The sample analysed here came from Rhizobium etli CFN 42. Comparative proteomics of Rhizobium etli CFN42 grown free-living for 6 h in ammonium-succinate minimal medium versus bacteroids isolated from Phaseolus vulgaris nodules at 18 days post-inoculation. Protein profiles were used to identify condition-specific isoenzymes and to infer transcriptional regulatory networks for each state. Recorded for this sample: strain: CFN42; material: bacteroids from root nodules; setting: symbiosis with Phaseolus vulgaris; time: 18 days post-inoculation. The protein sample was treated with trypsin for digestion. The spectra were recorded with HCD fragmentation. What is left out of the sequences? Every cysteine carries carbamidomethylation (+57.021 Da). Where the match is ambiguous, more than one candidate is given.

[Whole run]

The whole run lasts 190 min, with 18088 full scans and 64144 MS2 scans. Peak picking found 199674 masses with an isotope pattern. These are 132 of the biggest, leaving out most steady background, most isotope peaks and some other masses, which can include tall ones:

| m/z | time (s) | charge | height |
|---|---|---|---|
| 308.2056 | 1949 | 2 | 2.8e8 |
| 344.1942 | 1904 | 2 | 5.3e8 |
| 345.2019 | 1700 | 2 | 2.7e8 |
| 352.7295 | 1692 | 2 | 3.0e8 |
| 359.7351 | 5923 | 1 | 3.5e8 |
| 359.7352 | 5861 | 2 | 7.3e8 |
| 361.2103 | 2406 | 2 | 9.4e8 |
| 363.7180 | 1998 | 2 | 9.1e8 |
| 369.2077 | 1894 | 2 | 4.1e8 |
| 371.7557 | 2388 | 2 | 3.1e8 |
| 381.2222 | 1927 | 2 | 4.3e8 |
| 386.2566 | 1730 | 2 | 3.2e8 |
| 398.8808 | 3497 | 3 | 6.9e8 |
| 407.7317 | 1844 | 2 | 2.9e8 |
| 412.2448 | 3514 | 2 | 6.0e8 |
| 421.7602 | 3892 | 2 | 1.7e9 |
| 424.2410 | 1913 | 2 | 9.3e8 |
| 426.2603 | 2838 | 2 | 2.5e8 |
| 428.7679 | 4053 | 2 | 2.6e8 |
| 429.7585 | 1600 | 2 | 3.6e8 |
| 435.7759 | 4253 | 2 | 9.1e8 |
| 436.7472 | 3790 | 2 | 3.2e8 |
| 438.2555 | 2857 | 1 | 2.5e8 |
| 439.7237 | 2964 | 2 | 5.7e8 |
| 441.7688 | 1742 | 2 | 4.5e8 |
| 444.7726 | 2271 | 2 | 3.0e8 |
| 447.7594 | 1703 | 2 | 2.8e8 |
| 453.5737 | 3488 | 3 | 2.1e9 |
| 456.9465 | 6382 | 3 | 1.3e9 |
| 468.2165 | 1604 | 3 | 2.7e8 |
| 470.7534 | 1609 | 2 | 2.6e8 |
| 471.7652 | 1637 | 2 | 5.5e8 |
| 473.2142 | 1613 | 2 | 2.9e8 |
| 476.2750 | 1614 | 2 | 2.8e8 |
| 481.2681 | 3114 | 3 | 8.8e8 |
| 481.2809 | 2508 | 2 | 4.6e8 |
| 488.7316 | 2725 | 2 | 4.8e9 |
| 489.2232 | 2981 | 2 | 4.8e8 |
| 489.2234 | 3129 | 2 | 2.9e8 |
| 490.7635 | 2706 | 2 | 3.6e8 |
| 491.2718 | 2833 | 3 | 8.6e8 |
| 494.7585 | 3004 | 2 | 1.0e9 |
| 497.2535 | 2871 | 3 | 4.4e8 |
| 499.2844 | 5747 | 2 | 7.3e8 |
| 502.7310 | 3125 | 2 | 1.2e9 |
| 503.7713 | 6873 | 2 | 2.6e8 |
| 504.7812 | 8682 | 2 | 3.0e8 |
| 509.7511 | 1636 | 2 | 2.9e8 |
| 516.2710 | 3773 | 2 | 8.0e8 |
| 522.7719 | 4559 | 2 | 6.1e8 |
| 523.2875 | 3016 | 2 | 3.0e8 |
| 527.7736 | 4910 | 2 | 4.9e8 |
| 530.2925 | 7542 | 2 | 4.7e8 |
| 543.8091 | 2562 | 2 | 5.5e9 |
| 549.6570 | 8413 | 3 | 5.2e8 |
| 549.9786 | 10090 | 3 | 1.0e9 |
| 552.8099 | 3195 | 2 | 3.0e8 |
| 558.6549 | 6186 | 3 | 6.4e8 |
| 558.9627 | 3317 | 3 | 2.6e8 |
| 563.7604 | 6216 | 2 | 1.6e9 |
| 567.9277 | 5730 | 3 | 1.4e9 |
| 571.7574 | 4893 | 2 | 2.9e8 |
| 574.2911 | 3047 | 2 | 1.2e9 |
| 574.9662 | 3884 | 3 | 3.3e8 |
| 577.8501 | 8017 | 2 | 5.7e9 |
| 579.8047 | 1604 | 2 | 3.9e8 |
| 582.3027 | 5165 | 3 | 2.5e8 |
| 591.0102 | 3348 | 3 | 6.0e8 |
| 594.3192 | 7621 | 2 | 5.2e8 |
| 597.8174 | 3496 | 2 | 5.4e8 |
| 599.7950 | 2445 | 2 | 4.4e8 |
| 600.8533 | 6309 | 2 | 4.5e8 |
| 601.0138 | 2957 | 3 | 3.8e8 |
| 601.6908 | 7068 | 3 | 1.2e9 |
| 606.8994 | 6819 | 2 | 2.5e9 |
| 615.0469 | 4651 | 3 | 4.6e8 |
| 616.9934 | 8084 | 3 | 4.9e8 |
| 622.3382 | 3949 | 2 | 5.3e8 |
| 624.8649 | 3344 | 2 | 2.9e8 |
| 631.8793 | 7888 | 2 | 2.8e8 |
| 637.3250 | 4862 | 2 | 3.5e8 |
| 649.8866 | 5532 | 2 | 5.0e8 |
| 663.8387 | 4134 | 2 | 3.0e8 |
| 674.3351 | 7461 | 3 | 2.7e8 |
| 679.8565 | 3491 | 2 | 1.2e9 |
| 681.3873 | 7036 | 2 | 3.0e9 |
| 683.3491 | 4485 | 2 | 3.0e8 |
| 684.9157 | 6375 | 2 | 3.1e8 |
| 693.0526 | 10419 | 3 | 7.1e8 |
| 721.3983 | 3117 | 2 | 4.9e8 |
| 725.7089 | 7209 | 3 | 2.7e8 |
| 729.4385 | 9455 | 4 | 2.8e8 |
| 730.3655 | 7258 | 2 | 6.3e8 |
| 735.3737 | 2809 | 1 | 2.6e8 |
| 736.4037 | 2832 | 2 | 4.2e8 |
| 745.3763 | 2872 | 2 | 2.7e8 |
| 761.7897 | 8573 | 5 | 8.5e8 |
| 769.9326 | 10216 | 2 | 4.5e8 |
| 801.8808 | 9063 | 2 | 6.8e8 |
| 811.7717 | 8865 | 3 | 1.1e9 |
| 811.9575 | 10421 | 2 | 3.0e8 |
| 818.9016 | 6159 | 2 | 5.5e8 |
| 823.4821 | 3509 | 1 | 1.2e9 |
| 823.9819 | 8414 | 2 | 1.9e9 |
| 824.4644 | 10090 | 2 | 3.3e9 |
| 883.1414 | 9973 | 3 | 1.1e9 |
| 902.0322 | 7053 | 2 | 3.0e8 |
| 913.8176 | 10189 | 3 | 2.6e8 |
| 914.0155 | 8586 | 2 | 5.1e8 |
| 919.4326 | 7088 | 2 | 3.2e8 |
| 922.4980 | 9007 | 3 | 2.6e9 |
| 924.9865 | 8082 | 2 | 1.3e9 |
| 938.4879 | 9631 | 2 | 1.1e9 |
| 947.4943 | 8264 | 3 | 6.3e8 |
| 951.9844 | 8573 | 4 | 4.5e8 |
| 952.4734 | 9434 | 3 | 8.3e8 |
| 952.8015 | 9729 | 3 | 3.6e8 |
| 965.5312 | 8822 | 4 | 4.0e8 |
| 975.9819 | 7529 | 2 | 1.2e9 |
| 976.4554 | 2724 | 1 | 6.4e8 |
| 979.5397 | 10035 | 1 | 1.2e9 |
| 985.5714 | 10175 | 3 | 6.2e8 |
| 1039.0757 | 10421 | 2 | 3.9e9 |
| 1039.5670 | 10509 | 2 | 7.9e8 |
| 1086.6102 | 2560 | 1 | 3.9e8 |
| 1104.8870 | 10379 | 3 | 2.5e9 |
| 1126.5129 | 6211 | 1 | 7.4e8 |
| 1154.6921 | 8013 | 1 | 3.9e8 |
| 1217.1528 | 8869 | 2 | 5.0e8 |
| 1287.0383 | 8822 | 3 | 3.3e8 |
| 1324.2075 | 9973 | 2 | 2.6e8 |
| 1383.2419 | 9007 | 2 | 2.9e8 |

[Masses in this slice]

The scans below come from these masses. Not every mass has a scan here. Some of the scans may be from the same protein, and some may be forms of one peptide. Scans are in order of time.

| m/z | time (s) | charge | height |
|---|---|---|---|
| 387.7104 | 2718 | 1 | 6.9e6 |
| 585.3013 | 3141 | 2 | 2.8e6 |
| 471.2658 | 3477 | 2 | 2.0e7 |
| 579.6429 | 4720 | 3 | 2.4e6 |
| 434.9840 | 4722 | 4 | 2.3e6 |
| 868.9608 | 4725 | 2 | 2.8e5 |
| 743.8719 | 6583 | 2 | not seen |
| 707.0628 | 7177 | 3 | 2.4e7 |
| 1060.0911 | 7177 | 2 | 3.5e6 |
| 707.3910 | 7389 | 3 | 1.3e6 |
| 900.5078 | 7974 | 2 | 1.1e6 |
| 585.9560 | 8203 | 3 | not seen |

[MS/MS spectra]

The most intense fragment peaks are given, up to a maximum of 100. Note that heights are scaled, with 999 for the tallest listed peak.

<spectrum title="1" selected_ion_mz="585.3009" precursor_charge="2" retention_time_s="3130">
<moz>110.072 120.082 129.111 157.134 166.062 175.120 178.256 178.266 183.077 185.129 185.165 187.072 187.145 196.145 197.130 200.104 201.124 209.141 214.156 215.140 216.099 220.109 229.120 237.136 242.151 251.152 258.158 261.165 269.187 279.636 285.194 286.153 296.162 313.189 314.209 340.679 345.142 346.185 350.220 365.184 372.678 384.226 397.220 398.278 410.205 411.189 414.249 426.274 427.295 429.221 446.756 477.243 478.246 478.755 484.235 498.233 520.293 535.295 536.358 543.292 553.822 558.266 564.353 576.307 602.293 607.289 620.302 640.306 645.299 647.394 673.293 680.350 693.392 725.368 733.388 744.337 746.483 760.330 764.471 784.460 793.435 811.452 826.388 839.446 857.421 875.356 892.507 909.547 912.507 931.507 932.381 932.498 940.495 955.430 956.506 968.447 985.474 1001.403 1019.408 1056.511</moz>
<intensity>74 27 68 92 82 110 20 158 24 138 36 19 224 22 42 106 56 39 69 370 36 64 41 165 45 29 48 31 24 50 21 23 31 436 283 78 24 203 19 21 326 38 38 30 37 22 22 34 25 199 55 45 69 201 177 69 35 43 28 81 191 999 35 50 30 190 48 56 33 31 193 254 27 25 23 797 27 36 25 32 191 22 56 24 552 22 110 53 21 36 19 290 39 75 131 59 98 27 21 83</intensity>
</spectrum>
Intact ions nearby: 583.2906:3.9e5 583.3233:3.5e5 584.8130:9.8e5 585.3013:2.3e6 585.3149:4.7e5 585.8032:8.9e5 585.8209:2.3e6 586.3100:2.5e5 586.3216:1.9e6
Annotated peaks: 175.120 = y1 +R, 346.185 = y3 +GN, 558.266 = y5 +PD, 279.636 = y5++, 673.293 = y6 +D, 744.337 = y7 +A, 857.421 = y8 +I, 985.474 = y9 +Q, 1056.511 = y10 +A, 185.129 = b2 +IA, 313.189 = b3 +Q, 426.274 = b4 +I, 968.447 = y9-NH3, 484.235 = y9-H2O++, 296.162 = b3-NH3, 157.134 = a2, 285.194 = a3, 398.278 = a4, 187.072 = internal-AD, 200.104 = internal-AQ, 214.156 = internal-QI-CO, 242.151 = internal-QI, 384.226 = internal-AQIA
Matches:
- IAQIADPDGNR, 99%
From: VOC domain-containing protein (RHE_PE00140, Q2K0D2)
Likely also present: TLVIHEVM(ox)GR, charge 2, m/z 585.82; its peaks: 215.140 = b2, 314.209 = b3, 427.295 = b4, 478.246 = y4, 564.353 = b5, 607.289 = y5, 693.392 = b6, 956.506 = y8

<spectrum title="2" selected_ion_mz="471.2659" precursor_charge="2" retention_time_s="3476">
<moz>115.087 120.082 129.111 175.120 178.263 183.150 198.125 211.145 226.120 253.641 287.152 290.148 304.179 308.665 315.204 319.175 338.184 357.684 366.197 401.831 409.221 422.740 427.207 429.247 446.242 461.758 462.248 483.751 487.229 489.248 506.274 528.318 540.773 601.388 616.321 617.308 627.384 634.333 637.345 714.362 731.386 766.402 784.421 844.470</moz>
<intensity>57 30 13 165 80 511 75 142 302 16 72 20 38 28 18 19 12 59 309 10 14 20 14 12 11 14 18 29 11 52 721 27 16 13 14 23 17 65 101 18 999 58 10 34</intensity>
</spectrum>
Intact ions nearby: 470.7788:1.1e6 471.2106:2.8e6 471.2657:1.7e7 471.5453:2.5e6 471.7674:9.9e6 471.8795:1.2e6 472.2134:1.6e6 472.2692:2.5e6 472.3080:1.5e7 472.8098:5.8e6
Annotated peaks: 175.120 = y1 +R, 338.184 = y2 +Y, 409.221 = y3 +A, 506.274 = y4 +P, 253.641 = y4++, 634.333 = y5 +Q, 731.386 = y6 +P, 366.197 = y6++, 844.470 = y7 +L, 422.740 = y7++, 211.145 = b2 +PL, 489.248 = y4-NH3, 617.308 = y5-NH3, 714.362 = y6-NH3, 357.684 = y6-NH3++, 183.150 = a2, 198.125 = internal-PQ-CO, 226.120 = internal-PQ
Matches:
- PLPQPAYR, 99%
From: Hypothetical conserved membrane protein (RHE_CH02935, Q2K634)

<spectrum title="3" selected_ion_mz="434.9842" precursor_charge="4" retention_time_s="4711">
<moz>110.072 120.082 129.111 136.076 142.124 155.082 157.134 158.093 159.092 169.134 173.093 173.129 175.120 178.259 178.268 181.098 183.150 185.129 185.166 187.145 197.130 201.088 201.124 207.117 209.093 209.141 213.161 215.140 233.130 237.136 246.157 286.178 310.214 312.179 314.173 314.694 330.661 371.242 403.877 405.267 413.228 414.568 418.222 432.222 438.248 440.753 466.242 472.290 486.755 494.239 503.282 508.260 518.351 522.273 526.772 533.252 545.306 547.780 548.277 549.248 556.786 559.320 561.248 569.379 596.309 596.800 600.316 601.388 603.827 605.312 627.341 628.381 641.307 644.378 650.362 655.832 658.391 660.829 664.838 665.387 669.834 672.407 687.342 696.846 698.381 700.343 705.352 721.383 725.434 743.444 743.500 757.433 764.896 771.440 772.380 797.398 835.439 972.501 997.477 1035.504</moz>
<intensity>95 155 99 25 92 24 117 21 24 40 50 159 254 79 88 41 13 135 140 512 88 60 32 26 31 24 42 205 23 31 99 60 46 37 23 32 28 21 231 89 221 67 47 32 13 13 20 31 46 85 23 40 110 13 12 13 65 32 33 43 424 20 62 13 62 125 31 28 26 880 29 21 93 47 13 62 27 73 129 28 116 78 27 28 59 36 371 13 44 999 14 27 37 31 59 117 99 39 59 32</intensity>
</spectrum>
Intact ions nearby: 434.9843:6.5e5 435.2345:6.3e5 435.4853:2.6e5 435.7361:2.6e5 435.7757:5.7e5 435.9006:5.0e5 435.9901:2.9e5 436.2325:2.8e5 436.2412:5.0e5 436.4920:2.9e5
Annotated peaks: 175.120 = y1 +R, 312.179 = y2 +H, 413.228 = y3 +T, 207.117 = y3++, 772.380 = y6 +PFD, 508.260 = y8++ +SR, 556.786 = y9++ +P, 605.312 = y10++ +P, 403.877 = y10+++, 669.834 = y11++ +E, 705.352 = y12++ +A, 215.140 = b2 +IT, 158.093 = y1-NH3, 547.780 = y9-H2O++, 548.277 = y9-NH3++, 596.309 = y10-H2O++, 596.800 = y10-NH3++, 660.829 = y11-H2O++, 696.846 = y12-NH3++, 197.130 = b2-H2O, 310.214 = b3-H2O, 187.145 = a2, 157.134 = internal-LA-CO, 173.093 = internal-AE-CO, 185.129 = internal-LA, 201.088 = internal-AE, 286.178 = internal-TLA, 314.173 = internal-LAE, 438.248 = internal-PPSR, 700.343 = internal-PSRPFD, 110.072 = immonium H, 120.082 = immonium F
Matches:
- ITLAEPPSRPFDTHR, 99%
From: VOC domain-containing protein (RHE_PE00140, Q2K0D2)

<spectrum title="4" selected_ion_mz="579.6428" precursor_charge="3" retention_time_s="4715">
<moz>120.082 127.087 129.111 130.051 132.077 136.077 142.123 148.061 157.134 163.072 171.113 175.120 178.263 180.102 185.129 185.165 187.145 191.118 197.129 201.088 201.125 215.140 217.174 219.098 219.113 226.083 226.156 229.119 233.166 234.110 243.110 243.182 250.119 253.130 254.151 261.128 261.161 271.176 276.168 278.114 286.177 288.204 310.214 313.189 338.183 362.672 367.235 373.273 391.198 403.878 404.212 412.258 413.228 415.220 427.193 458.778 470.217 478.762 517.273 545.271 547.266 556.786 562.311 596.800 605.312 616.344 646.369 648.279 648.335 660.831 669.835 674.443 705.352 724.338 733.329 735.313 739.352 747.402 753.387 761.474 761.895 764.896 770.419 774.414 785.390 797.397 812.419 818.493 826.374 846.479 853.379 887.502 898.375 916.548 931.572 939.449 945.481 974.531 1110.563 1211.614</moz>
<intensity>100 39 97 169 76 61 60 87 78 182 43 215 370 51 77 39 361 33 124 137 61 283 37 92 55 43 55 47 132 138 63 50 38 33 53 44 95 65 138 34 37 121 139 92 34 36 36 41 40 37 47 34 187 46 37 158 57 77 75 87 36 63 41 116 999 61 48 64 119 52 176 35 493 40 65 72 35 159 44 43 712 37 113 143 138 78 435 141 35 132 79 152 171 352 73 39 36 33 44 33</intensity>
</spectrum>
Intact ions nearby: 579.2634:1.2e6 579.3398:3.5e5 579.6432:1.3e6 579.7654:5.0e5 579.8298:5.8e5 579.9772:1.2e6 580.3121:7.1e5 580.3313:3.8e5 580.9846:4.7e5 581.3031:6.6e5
The same neutral mass as scan 3, in a different charge state and at about the same time. Recurring here: scan 3's b2, y1, y3, y9++, y10++, y11++ and y12++.
Annotated peaks: 175.120 = y1 +R, 413.228 = y3 +TH, 556.786 = y9++, 605.312 = y10++ +P, 669.835 = y11++ +E, 705.352 = y12++ +A, 761.895 = y13++ +L, 812.419 = y14++ +T, 215.140 = b2 +IT, 596.800 = y10-NH3++, 660.831 = y11-H2O++, 753.387 = y13-NH3++, 197.129 = b2-H2O, 310.214 = b3-H2O, 187.145 = a2, 157.134 = internal-LA-CO, 185.129 = internal-LA, 201.088 = internal-AE, 286.177 = internal-TLA, 415.220 = internal-TLAE, 120.082 = immonium F
Matches:
- ITLAEPPSRPFDTHR, 99%
From: VOC domain-containing protein (RHE_PE00140, Q2K0D2)

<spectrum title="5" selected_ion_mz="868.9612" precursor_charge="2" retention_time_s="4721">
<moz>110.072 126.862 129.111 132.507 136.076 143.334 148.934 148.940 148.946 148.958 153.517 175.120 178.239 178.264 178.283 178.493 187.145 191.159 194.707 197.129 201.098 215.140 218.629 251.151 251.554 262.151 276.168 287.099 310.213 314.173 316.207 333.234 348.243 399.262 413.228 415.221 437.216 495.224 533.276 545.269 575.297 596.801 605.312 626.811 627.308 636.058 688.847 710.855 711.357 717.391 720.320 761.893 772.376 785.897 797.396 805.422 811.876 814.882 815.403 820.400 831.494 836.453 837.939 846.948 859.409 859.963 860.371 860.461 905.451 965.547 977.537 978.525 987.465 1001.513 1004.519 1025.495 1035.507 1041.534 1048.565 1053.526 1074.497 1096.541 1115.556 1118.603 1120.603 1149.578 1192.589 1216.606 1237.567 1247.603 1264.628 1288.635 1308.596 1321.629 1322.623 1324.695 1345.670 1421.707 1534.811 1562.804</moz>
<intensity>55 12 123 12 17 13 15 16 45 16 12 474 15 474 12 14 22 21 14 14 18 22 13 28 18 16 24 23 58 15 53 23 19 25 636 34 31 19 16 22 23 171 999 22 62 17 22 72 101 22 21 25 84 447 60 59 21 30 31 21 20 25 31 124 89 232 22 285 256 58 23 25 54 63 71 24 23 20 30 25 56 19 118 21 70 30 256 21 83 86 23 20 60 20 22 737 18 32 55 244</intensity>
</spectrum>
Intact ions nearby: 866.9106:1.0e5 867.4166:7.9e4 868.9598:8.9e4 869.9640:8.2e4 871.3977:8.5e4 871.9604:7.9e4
The same neutral mass as scan 3, at another charge and at about the same time. Shared peaks include scan 3's b2, y1, y3, y6 and y10++.
Annotated peaks: 175.120 = y1 +R, 413.228 = y3 +TH, 772.376 = y6 +PFD, 605.312 = y10++, 761.893 = y13++ +LAE, 215.140 = b2 +IT, 399.262 = b4 +LA, 965.547 = b9, 1324.695 = b12 +PFD, 1562.804 = b14 +TH, 1192.589 = y10-NH3, 596.801 = y10-NH3++, 1321.629 = y11-NH3, 197.129 = b2-H2O, 310.213 = b3-H2O, 187.145 = a2, 1534.811 = a14, 859.963 = precursor-H2O++, 314.173 = internal-LAE, 415.221 = internal-TLAE, 110.072 = immonium H, 860.461 = precursor-H2O++ M+1, 1322.623 = y11-NH3 M+1
Matches:
- ITLAEPPSRPFDTHR, 90%
From: VOC domain-containing protein (RHE_PE00140, Q2K0D2)

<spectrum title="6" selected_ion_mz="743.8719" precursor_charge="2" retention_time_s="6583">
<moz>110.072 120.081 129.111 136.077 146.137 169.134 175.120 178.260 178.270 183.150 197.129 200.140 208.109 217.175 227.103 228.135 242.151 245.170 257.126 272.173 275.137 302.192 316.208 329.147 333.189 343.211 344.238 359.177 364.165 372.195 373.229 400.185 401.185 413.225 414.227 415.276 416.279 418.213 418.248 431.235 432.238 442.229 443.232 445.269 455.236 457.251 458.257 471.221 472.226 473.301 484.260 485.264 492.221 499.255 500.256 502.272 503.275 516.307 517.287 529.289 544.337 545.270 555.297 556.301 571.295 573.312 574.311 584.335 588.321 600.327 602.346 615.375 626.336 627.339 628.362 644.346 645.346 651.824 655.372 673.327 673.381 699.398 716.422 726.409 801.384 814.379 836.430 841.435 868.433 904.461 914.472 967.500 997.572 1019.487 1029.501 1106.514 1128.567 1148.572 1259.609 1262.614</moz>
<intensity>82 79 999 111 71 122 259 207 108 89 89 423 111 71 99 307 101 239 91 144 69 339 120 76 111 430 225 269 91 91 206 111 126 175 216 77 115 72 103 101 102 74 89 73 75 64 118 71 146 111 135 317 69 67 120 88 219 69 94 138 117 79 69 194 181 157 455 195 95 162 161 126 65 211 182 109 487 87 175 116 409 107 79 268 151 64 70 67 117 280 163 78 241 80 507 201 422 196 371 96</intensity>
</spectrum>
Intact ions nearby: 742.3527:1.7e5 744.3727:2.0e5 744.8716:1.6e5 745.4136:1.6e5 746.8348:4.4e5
Annotated peaks: 175.120 = y1 +R, 343.211 = y3 +PA, 545.270 = y5 +SD, 673.327 = y6 +Q, 801.384 = y7 +Q, 914.472 = y8 +L, 1128.567 = y10 +VD, 1259.609 = y11 +M, 228.135 = b2 +NL, 359.177 = b3 +M, 1029.501 = b9, 200.140 = a2
Matches:
- NLMVDLQQSDPAR, 99%
From: Hypothetical conserved protein (RHE_CH03880, Q2K3G0)

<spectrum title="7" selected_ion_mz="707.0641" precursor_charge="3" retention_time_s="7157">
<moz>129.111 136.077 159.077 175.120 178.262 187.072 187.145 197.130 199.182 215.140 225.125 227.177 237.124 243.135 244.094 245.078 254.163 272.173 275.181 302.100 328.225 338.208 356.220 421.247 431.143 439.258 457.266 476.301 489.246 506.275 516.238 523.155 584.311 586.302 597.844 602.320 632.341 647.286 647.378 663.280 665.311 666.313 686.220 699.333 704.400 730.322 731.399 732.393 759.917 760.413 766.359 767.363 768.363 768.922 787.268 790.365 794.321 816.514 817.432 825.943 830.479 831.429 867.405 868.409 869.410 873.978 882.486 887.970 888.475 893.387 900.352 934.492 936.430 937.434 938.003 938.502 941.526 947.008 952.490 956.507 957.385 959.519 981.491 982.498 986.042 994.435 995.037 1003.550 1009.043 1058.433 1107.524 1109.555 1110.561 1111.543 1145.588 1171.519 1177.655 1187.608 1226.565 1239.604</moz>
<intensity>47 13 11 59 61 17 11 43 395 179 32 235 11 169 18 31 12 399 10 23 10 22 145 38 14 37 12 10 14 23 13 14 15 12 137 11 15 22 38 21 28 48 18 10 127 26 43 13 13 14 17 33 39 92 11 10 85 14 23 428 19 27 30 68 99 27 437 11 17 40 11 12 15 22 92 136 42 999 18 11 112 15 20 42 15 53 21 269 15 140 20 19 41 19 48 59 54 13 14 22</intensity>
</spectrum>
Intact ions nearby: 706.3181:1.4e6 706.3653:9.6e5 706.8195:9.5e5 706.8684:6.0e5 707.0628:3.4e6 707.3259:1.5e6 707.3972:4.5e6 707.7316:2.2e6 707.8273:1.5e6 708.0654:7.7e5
Annotated peaks: 175.120 = y1 +R, 506.275 = y4 +PAY, 941.526 = y8, 597.844 = y10++ +PR, 647.378 = y11++ +V, 704.400 = y12++ +N, 768.922 = y13++ +E, 825.943 = y14++ +N, 882.486 = y15++ +I, 947.008 = y16++ +E, 1003.550 = y17++ +L, 227.177 = b2 +IL, 356.220 = b3 +E, 489.246 = y4-NH3, 1177.655 = y10-NH3, 759.917 = y13-H2O++, 760.413 = y13-NH3++, 817.432 = y14-NH3++, 873.978 = y15-NH3++, 938.003 = y16-H2O++, 938.502 = y16-NH3++, 995.037 = y17-NH3++, 338.208 = b3-H2O, 199.182 = a2, 328.225 = a3, 197.130 = internal-VP, 244.094 = internal-NE, 254.163 = internal-PR, 136.077 = immonium Y
Matches:
- ILEINENVPRPLPQPAYR, 99%
From: Hypothetical conserved membrane protein (RHE_CH02935, Q2K634)
Likely also present: ELLTYM(ox)MEDPR, charge 2, m/z 707.33; its peaks: 243.135 = b2, 272.173 = y2, 457.266 = b4, 647.286 = y5, 767.363 = b6, 794.321 = y6, 957.385 = y7, 1058.433 = y8, 1171.519 = y9

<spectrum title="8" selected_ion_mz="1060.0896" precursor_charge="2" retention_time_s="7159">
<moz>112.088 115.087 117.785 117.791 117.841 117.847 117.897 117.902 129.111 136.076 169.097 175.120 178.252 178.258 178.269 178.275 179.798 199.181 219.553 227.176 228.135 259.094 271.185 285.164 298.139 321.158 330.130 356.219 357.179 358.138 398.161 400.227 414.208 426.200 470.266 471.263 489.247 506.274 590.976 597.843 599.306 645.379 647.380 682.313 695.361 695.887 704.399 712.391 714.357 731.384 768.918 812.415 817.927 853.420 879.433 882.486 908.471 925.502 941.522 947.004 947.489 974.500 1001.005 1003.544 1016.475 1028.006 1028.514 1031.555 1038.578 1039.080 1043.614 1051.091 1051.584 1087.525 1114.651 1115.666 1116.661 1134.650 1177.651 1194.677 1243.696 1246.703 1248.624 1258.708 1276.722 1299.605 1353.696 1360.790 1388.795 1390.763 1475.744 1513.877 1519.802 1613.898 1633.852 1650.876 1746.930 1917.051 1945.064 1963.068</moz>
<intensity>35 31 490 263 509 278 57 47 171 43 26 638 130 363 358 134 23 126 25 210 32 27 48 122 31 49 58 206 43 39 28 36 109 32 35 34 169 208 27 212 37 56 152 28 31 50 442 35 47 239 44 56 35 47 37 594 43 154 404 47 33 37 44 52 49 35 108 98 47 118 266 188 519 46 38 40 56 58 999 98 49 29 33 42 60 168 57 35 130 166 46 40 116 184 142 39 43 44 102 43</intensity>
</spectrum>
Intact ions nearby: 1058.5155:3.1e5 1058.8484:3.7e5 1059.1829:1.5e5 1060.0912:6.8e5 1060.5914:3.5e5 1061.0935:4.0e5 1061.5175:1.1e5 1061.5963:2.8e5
The same neutral mass as scan 7, at another charge and at about the same time. Recurring here: that scan's y8, y10++, y11++, y12++, y13++, y15++, y16++ and y17++.
Annotated peaks: 175.120 = y1 +R, 506.274 = y4 +PAY, 731.384 = y6 +PQ, 941.522 = y8 +PL, 1194.677 = y10 +PR, 597.843 = y10++, 647.380 = y11++ +V, 704.399 = y12++ +N, 768.918 = y13++ +E, 1650.876 = y14 +N, 882.486 = y15++ +I, 947.004 = y16++ +E, 1003.544 = y17++ +L, 227.176 = b2 +IL, 356.219 = b3 +E, 712.391 = b6 +INE, 925.502 = b8 +NV, 1388.795 = b12, 1613.898 = b14 +PQ, 1945.064 = b17 +PAY, 321.158 = y2-NH3, 489.247 = y4-NH3, 714.357 = y6-NH3, 1177.651 = y10-NH3, 1276.722 = y11-NH3, 1390.763 = y12-NH3, 695.887 = y12-NH3++, 1519.802 = y13-NH3, 1633.852 = y14-NH3, 1746.930 = y15-NH3, 695.361 = b6-NH3, 908.471 = b8-NH3, 199.181 = a2, 1051.091 = precursor-H2O++, 1051.584 = precursor-NH3++, 169.097 = internal-PA, 228.135 = internal-IN, 357.179 = internal-EIN, 358.138 = internal-NEN, 470.266 = internal-LEIN, 112.088 = immonium R-NH3, 136.076 = immonium Y
Matches:
- ILEINENVPRPLPQPAYR, 99%
From: Hypothetical conserved membrane protein (RHE_CH02935, Q2K634)

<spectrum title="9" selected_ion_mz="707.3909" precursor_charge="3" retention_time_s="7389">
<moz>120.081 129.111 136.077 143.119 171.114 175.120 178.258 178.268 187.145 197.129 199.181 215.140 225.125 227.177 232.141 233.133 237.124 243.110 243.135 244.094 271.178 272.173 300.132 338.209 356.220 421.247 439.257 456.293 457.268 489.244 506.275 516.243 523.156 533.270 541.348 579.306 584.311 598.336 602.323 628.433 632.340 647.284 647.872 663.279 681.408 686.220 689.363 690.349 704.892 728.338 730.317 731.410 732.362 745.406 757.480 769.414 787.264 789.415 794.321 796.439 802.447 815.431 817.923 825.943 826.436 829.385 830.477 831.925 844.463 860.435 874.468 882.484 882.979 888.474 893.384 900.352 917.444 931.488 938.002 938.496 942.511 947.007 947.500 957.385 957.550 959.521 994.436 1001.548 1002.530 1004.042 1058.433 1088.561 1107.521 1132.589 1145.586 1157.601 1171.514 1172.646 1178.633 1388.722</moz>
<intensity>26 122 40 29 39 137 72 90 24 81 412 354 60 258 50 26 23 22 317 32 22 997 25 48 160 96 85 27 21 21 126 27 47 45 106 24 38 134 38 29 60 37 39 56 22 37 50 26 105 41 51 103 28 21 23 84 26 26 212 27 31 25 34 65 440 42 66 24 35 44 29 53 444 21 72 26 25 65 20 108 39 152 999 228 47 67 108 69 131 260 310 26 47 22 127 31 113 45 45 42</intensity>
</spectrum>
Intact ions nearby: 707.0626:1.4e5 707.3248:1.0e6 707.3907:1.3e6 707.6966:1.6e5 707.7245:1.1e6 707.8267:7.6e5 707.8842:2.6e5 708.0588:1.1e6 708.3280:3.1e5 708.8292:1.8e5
Relative to scan 7, the neutral mass is about 0.98 Da heavier. The peaks in common include that scan's b2, b3, y1 and y4. Moved by the same mass, divided by the ion's charge: scan 7's y8 to 942.511, y10++ to 598.336, y11++ to 647.872, y12++ to 704.892, y13++ to 769.414.
Annotated peaks: 175.120 = y1 +R, 506.275 = y4 +PAY, 942.511 = y8, 598.336 = y10++ +PR, 647.872 = y11++ +V, 704.892 = y12++ +N, 769.414 = y13++ +E, 882.979 = y15++ +IN, 947.500 = y16++ +E, 1004.042 = y17++ +L, 227.177 = b2 +IL, 356.220 = b3 +E, 826.436 = b7, 489.244 = y4-NH3, 1178.633 = y10-NH3, 817.923 = y14-NH3++, 874.468 = y15-NH3++, 938.496 = y16-H2O++, 338.209 = b3-H2O, 199.181 = a2, 136.077 = immonium Y
Matches:
- ILEINENVPRPLPQ(deam)PAYR, 95%
From: Hypothetical conserved membrane protein (RHE_CH02935, Q2K634)

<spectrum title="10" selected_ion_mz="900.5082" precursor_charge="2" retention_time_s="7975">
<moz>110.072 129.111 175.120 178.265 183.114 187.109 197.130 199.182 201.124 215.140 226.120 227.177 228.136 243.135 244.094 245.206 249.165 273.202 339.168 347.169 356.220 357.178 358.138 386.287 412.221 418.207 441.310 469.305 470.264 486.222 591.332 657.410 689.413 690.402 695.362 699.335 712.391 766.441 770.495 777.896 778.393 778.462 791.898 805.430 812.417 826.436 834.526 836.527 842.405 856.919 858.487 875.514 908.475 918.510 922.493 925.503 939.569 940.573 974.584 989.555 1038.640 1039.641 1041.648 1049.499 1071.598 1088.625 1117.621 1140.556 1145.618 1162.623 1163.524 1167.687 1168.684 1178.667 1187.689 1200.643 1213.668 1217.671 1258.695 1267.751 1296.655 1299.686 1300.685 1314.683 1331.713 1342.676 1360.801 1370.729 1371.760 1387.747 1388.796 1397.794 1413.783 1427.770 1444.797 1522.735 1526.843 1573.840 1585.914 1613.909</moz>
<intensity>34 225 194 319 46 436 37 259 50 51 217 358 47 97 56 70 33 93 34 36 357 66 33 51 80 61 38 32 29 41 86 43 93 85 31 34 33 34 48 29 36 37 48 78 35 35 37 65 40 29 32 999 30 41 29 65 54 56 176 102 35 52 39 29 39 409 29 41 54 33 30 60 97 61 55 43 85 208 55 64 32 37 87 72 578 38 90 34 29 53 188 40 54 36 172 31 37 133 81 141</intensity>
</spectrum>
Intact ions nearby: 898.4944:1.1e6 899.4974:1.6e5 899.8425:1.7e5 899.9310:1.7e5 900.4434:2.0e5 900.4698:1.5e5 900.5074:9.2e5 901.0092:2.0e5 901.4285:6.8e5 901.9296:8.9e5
Compared with scan 8, this peptide measures about 319.16 Da lighter. Shared peaks include that scan's b2, b3, b6, b8, b12 and b14. Shifted by that mass: that scan's y4 to 187.109 (y2 here), y6 to 412.221 (y4 here), y10 to 875.514 (y8 here), y14 to 1331.713 (y12 here).
Annotated peaks: 187.109 = y2 +PA, 412.221 = y4 +PQ, 778.462 = y7 +RPL, 875.514 = y8 +P, 974.584 = y9 +V, 1088.625 = y10 +N, 1217.671 = y11 +E, 1331.713 = y12 +N, 1444.797 = y13 +I, 1573.840 = y14 +E, 227.177 = b2 +IL, 356.220 = b3 +E, 469.305 = b4 +I, 712.391 = b6 +NE, 826.436 = b7 +N, 925.503 = b8 +V, 1178.667 = b10 +PR, 1388.796 = b12 +PL, 1613.909 = b14 +PQ, 858.487 = y8-NH3, 1071.598 = y10-NH3, 1200.643 = y11-NH3, 1314.683 = y12-NH3, 1427.770 = y13-NH3, 695.362 = b6-NH3, 908.475 = b8-NH3, 1258.695 = b11-NH3, 1371.760 = b12-NH3, 199.182 = a2, 441.310 = a4, 1360.801 = a12, 1585.914 = a14, 197.130 = internal-VP, 215.140 = internal-LE-CO, 226.120 = internal-PQ, 228.136 = internal-IN, 243.135 = internal-LE, 244.094 = internal-NE, 339.168 = internal-EIN-H2O, 357.178 = internal-EIN, 358.138 = internal-NEN, 470.264 = internal-LEIN, 486.222 = internal-EINE, 689.413 = internal-PRPLPQ
Matches:
- ILEINENVPRPLPQPA, 99%
From: Hypothetical conserved membrane protein (RHE_CH02935, Q2K634)

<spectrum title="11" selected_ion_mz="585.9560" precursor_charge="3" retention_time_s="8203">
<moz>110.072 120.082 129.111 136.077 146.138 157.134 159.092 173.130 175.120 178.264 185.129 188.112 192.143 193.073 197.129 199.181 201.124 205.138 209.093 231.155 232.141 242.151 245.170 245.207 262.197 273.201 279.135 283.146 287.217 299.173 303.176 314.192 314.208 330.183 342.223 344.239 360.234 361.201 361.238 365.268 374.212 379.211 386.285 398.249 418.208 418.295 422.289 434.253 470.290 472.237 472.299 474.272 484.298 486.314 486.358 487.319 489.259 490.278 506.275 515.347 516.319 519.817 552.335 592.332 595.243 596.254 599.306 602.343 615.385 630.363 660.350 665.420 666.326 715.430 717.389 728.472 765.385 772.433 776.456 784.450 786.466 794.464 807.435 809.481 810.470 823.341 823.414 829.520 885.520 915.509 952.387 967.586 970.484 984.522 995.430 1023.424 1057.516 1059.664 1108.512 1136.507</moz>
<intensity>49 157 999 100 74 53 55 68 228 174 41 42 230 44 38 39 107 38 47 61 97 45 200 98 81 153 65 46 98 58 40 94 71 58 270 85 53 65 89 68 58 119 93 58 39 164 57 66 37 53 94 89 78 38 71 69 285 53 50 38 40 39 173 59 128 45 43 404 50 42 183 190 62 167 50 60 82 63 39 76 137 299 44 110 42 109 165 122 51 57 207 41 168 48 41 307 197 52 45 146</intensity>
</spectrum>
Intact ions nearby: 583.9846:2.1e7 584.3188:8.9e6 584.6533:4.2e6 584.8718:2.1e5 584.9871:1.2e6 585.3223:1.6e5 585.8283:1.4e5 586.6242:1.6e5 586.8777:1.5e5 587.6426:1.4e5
Annotated peaks: 175.120 = y1 +R, 361.201 = y2 +W, 489.259 = y3 +Q, 602.343 = y4 +I, 715.430 = y5 +L, 786.466 = y6 +A, 915.509 = y7 +E, 765.385 = y12++, 472.237 = y3-NH3, 209.093 = b2-H2O, 823.341 = b7-H2O, 952.387 = b8-H2O, 1023.424 = b9-H2O, 1136.507 = b10-H2O, 159.092 = immonium W
Matches:
- EPDDRPMEALIQWR, 99%
From: VOC domain-containing protein (RHE_PE00140, Q2K0D2)

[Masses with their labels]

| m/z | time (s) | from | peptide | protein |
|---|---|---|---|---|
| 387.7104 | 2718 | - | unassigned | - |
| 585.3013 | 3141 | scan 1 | IAQIADPDGNR | VOC domain-containing protein (Q2K0D2) |
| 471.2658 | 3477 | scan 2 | PLPQPAYR | Hypothetical conserved membrane protein (Q2K634) |
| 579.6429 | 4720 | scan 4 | ITLAEPPSRPFDTHR | VOC domain-containing protein (Q2K0D2) |
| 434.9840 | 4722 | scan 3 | ITLAEPPSRPFDTHR | VOC domain-containing protein (Q2K0D2) |
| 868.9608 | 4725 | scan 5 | ITLAEPPSRPFDTHR | VOC domain-containing protein (Q2K0D2) |
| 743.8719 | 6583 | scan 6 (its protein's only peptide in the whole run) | NLMVDLQQSDPAR | Hypothetical conserved protein (Q2K3G0) (rests on one peptide) |
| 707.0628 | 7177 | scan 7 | ILEINENVPRPLPQPAYR | Hypothetical conserved membrane protein (Q2K634) |
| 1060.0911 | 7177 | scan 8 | ILEINENVPRPLPQPAYR | Hypothetical conserved membrane protein (Q2K634) |
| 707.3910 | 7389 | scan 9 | ILEINENVPRPLPQ(deam)PAYR | Hypothetical conserved membrane protein (Q2K634) |
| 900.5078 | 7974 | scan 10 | ILEINENVPRPLPQPA | Hypothetical conserved membrane protein (Q2K634) |
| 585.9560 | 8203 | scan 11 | EPDDRPMEALIQWR | VOC domain-containing protein (Q2K0D2) |

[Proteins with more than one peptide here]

- Scans 1, 3, 4, 5 and 11: 3 peptides of VOC domain-containing protein (RHE_PE00140, Q2K0D2). These scans cover residues 29-42 and 95-120 of its 121 residues.
- Scans 2, 7, 8, 9 and 10: 3 peptides of Hypothetical conserved membrane protein (RHE_CH02935, Q2K634). These scans cover residues 196-213 of its 246 residues.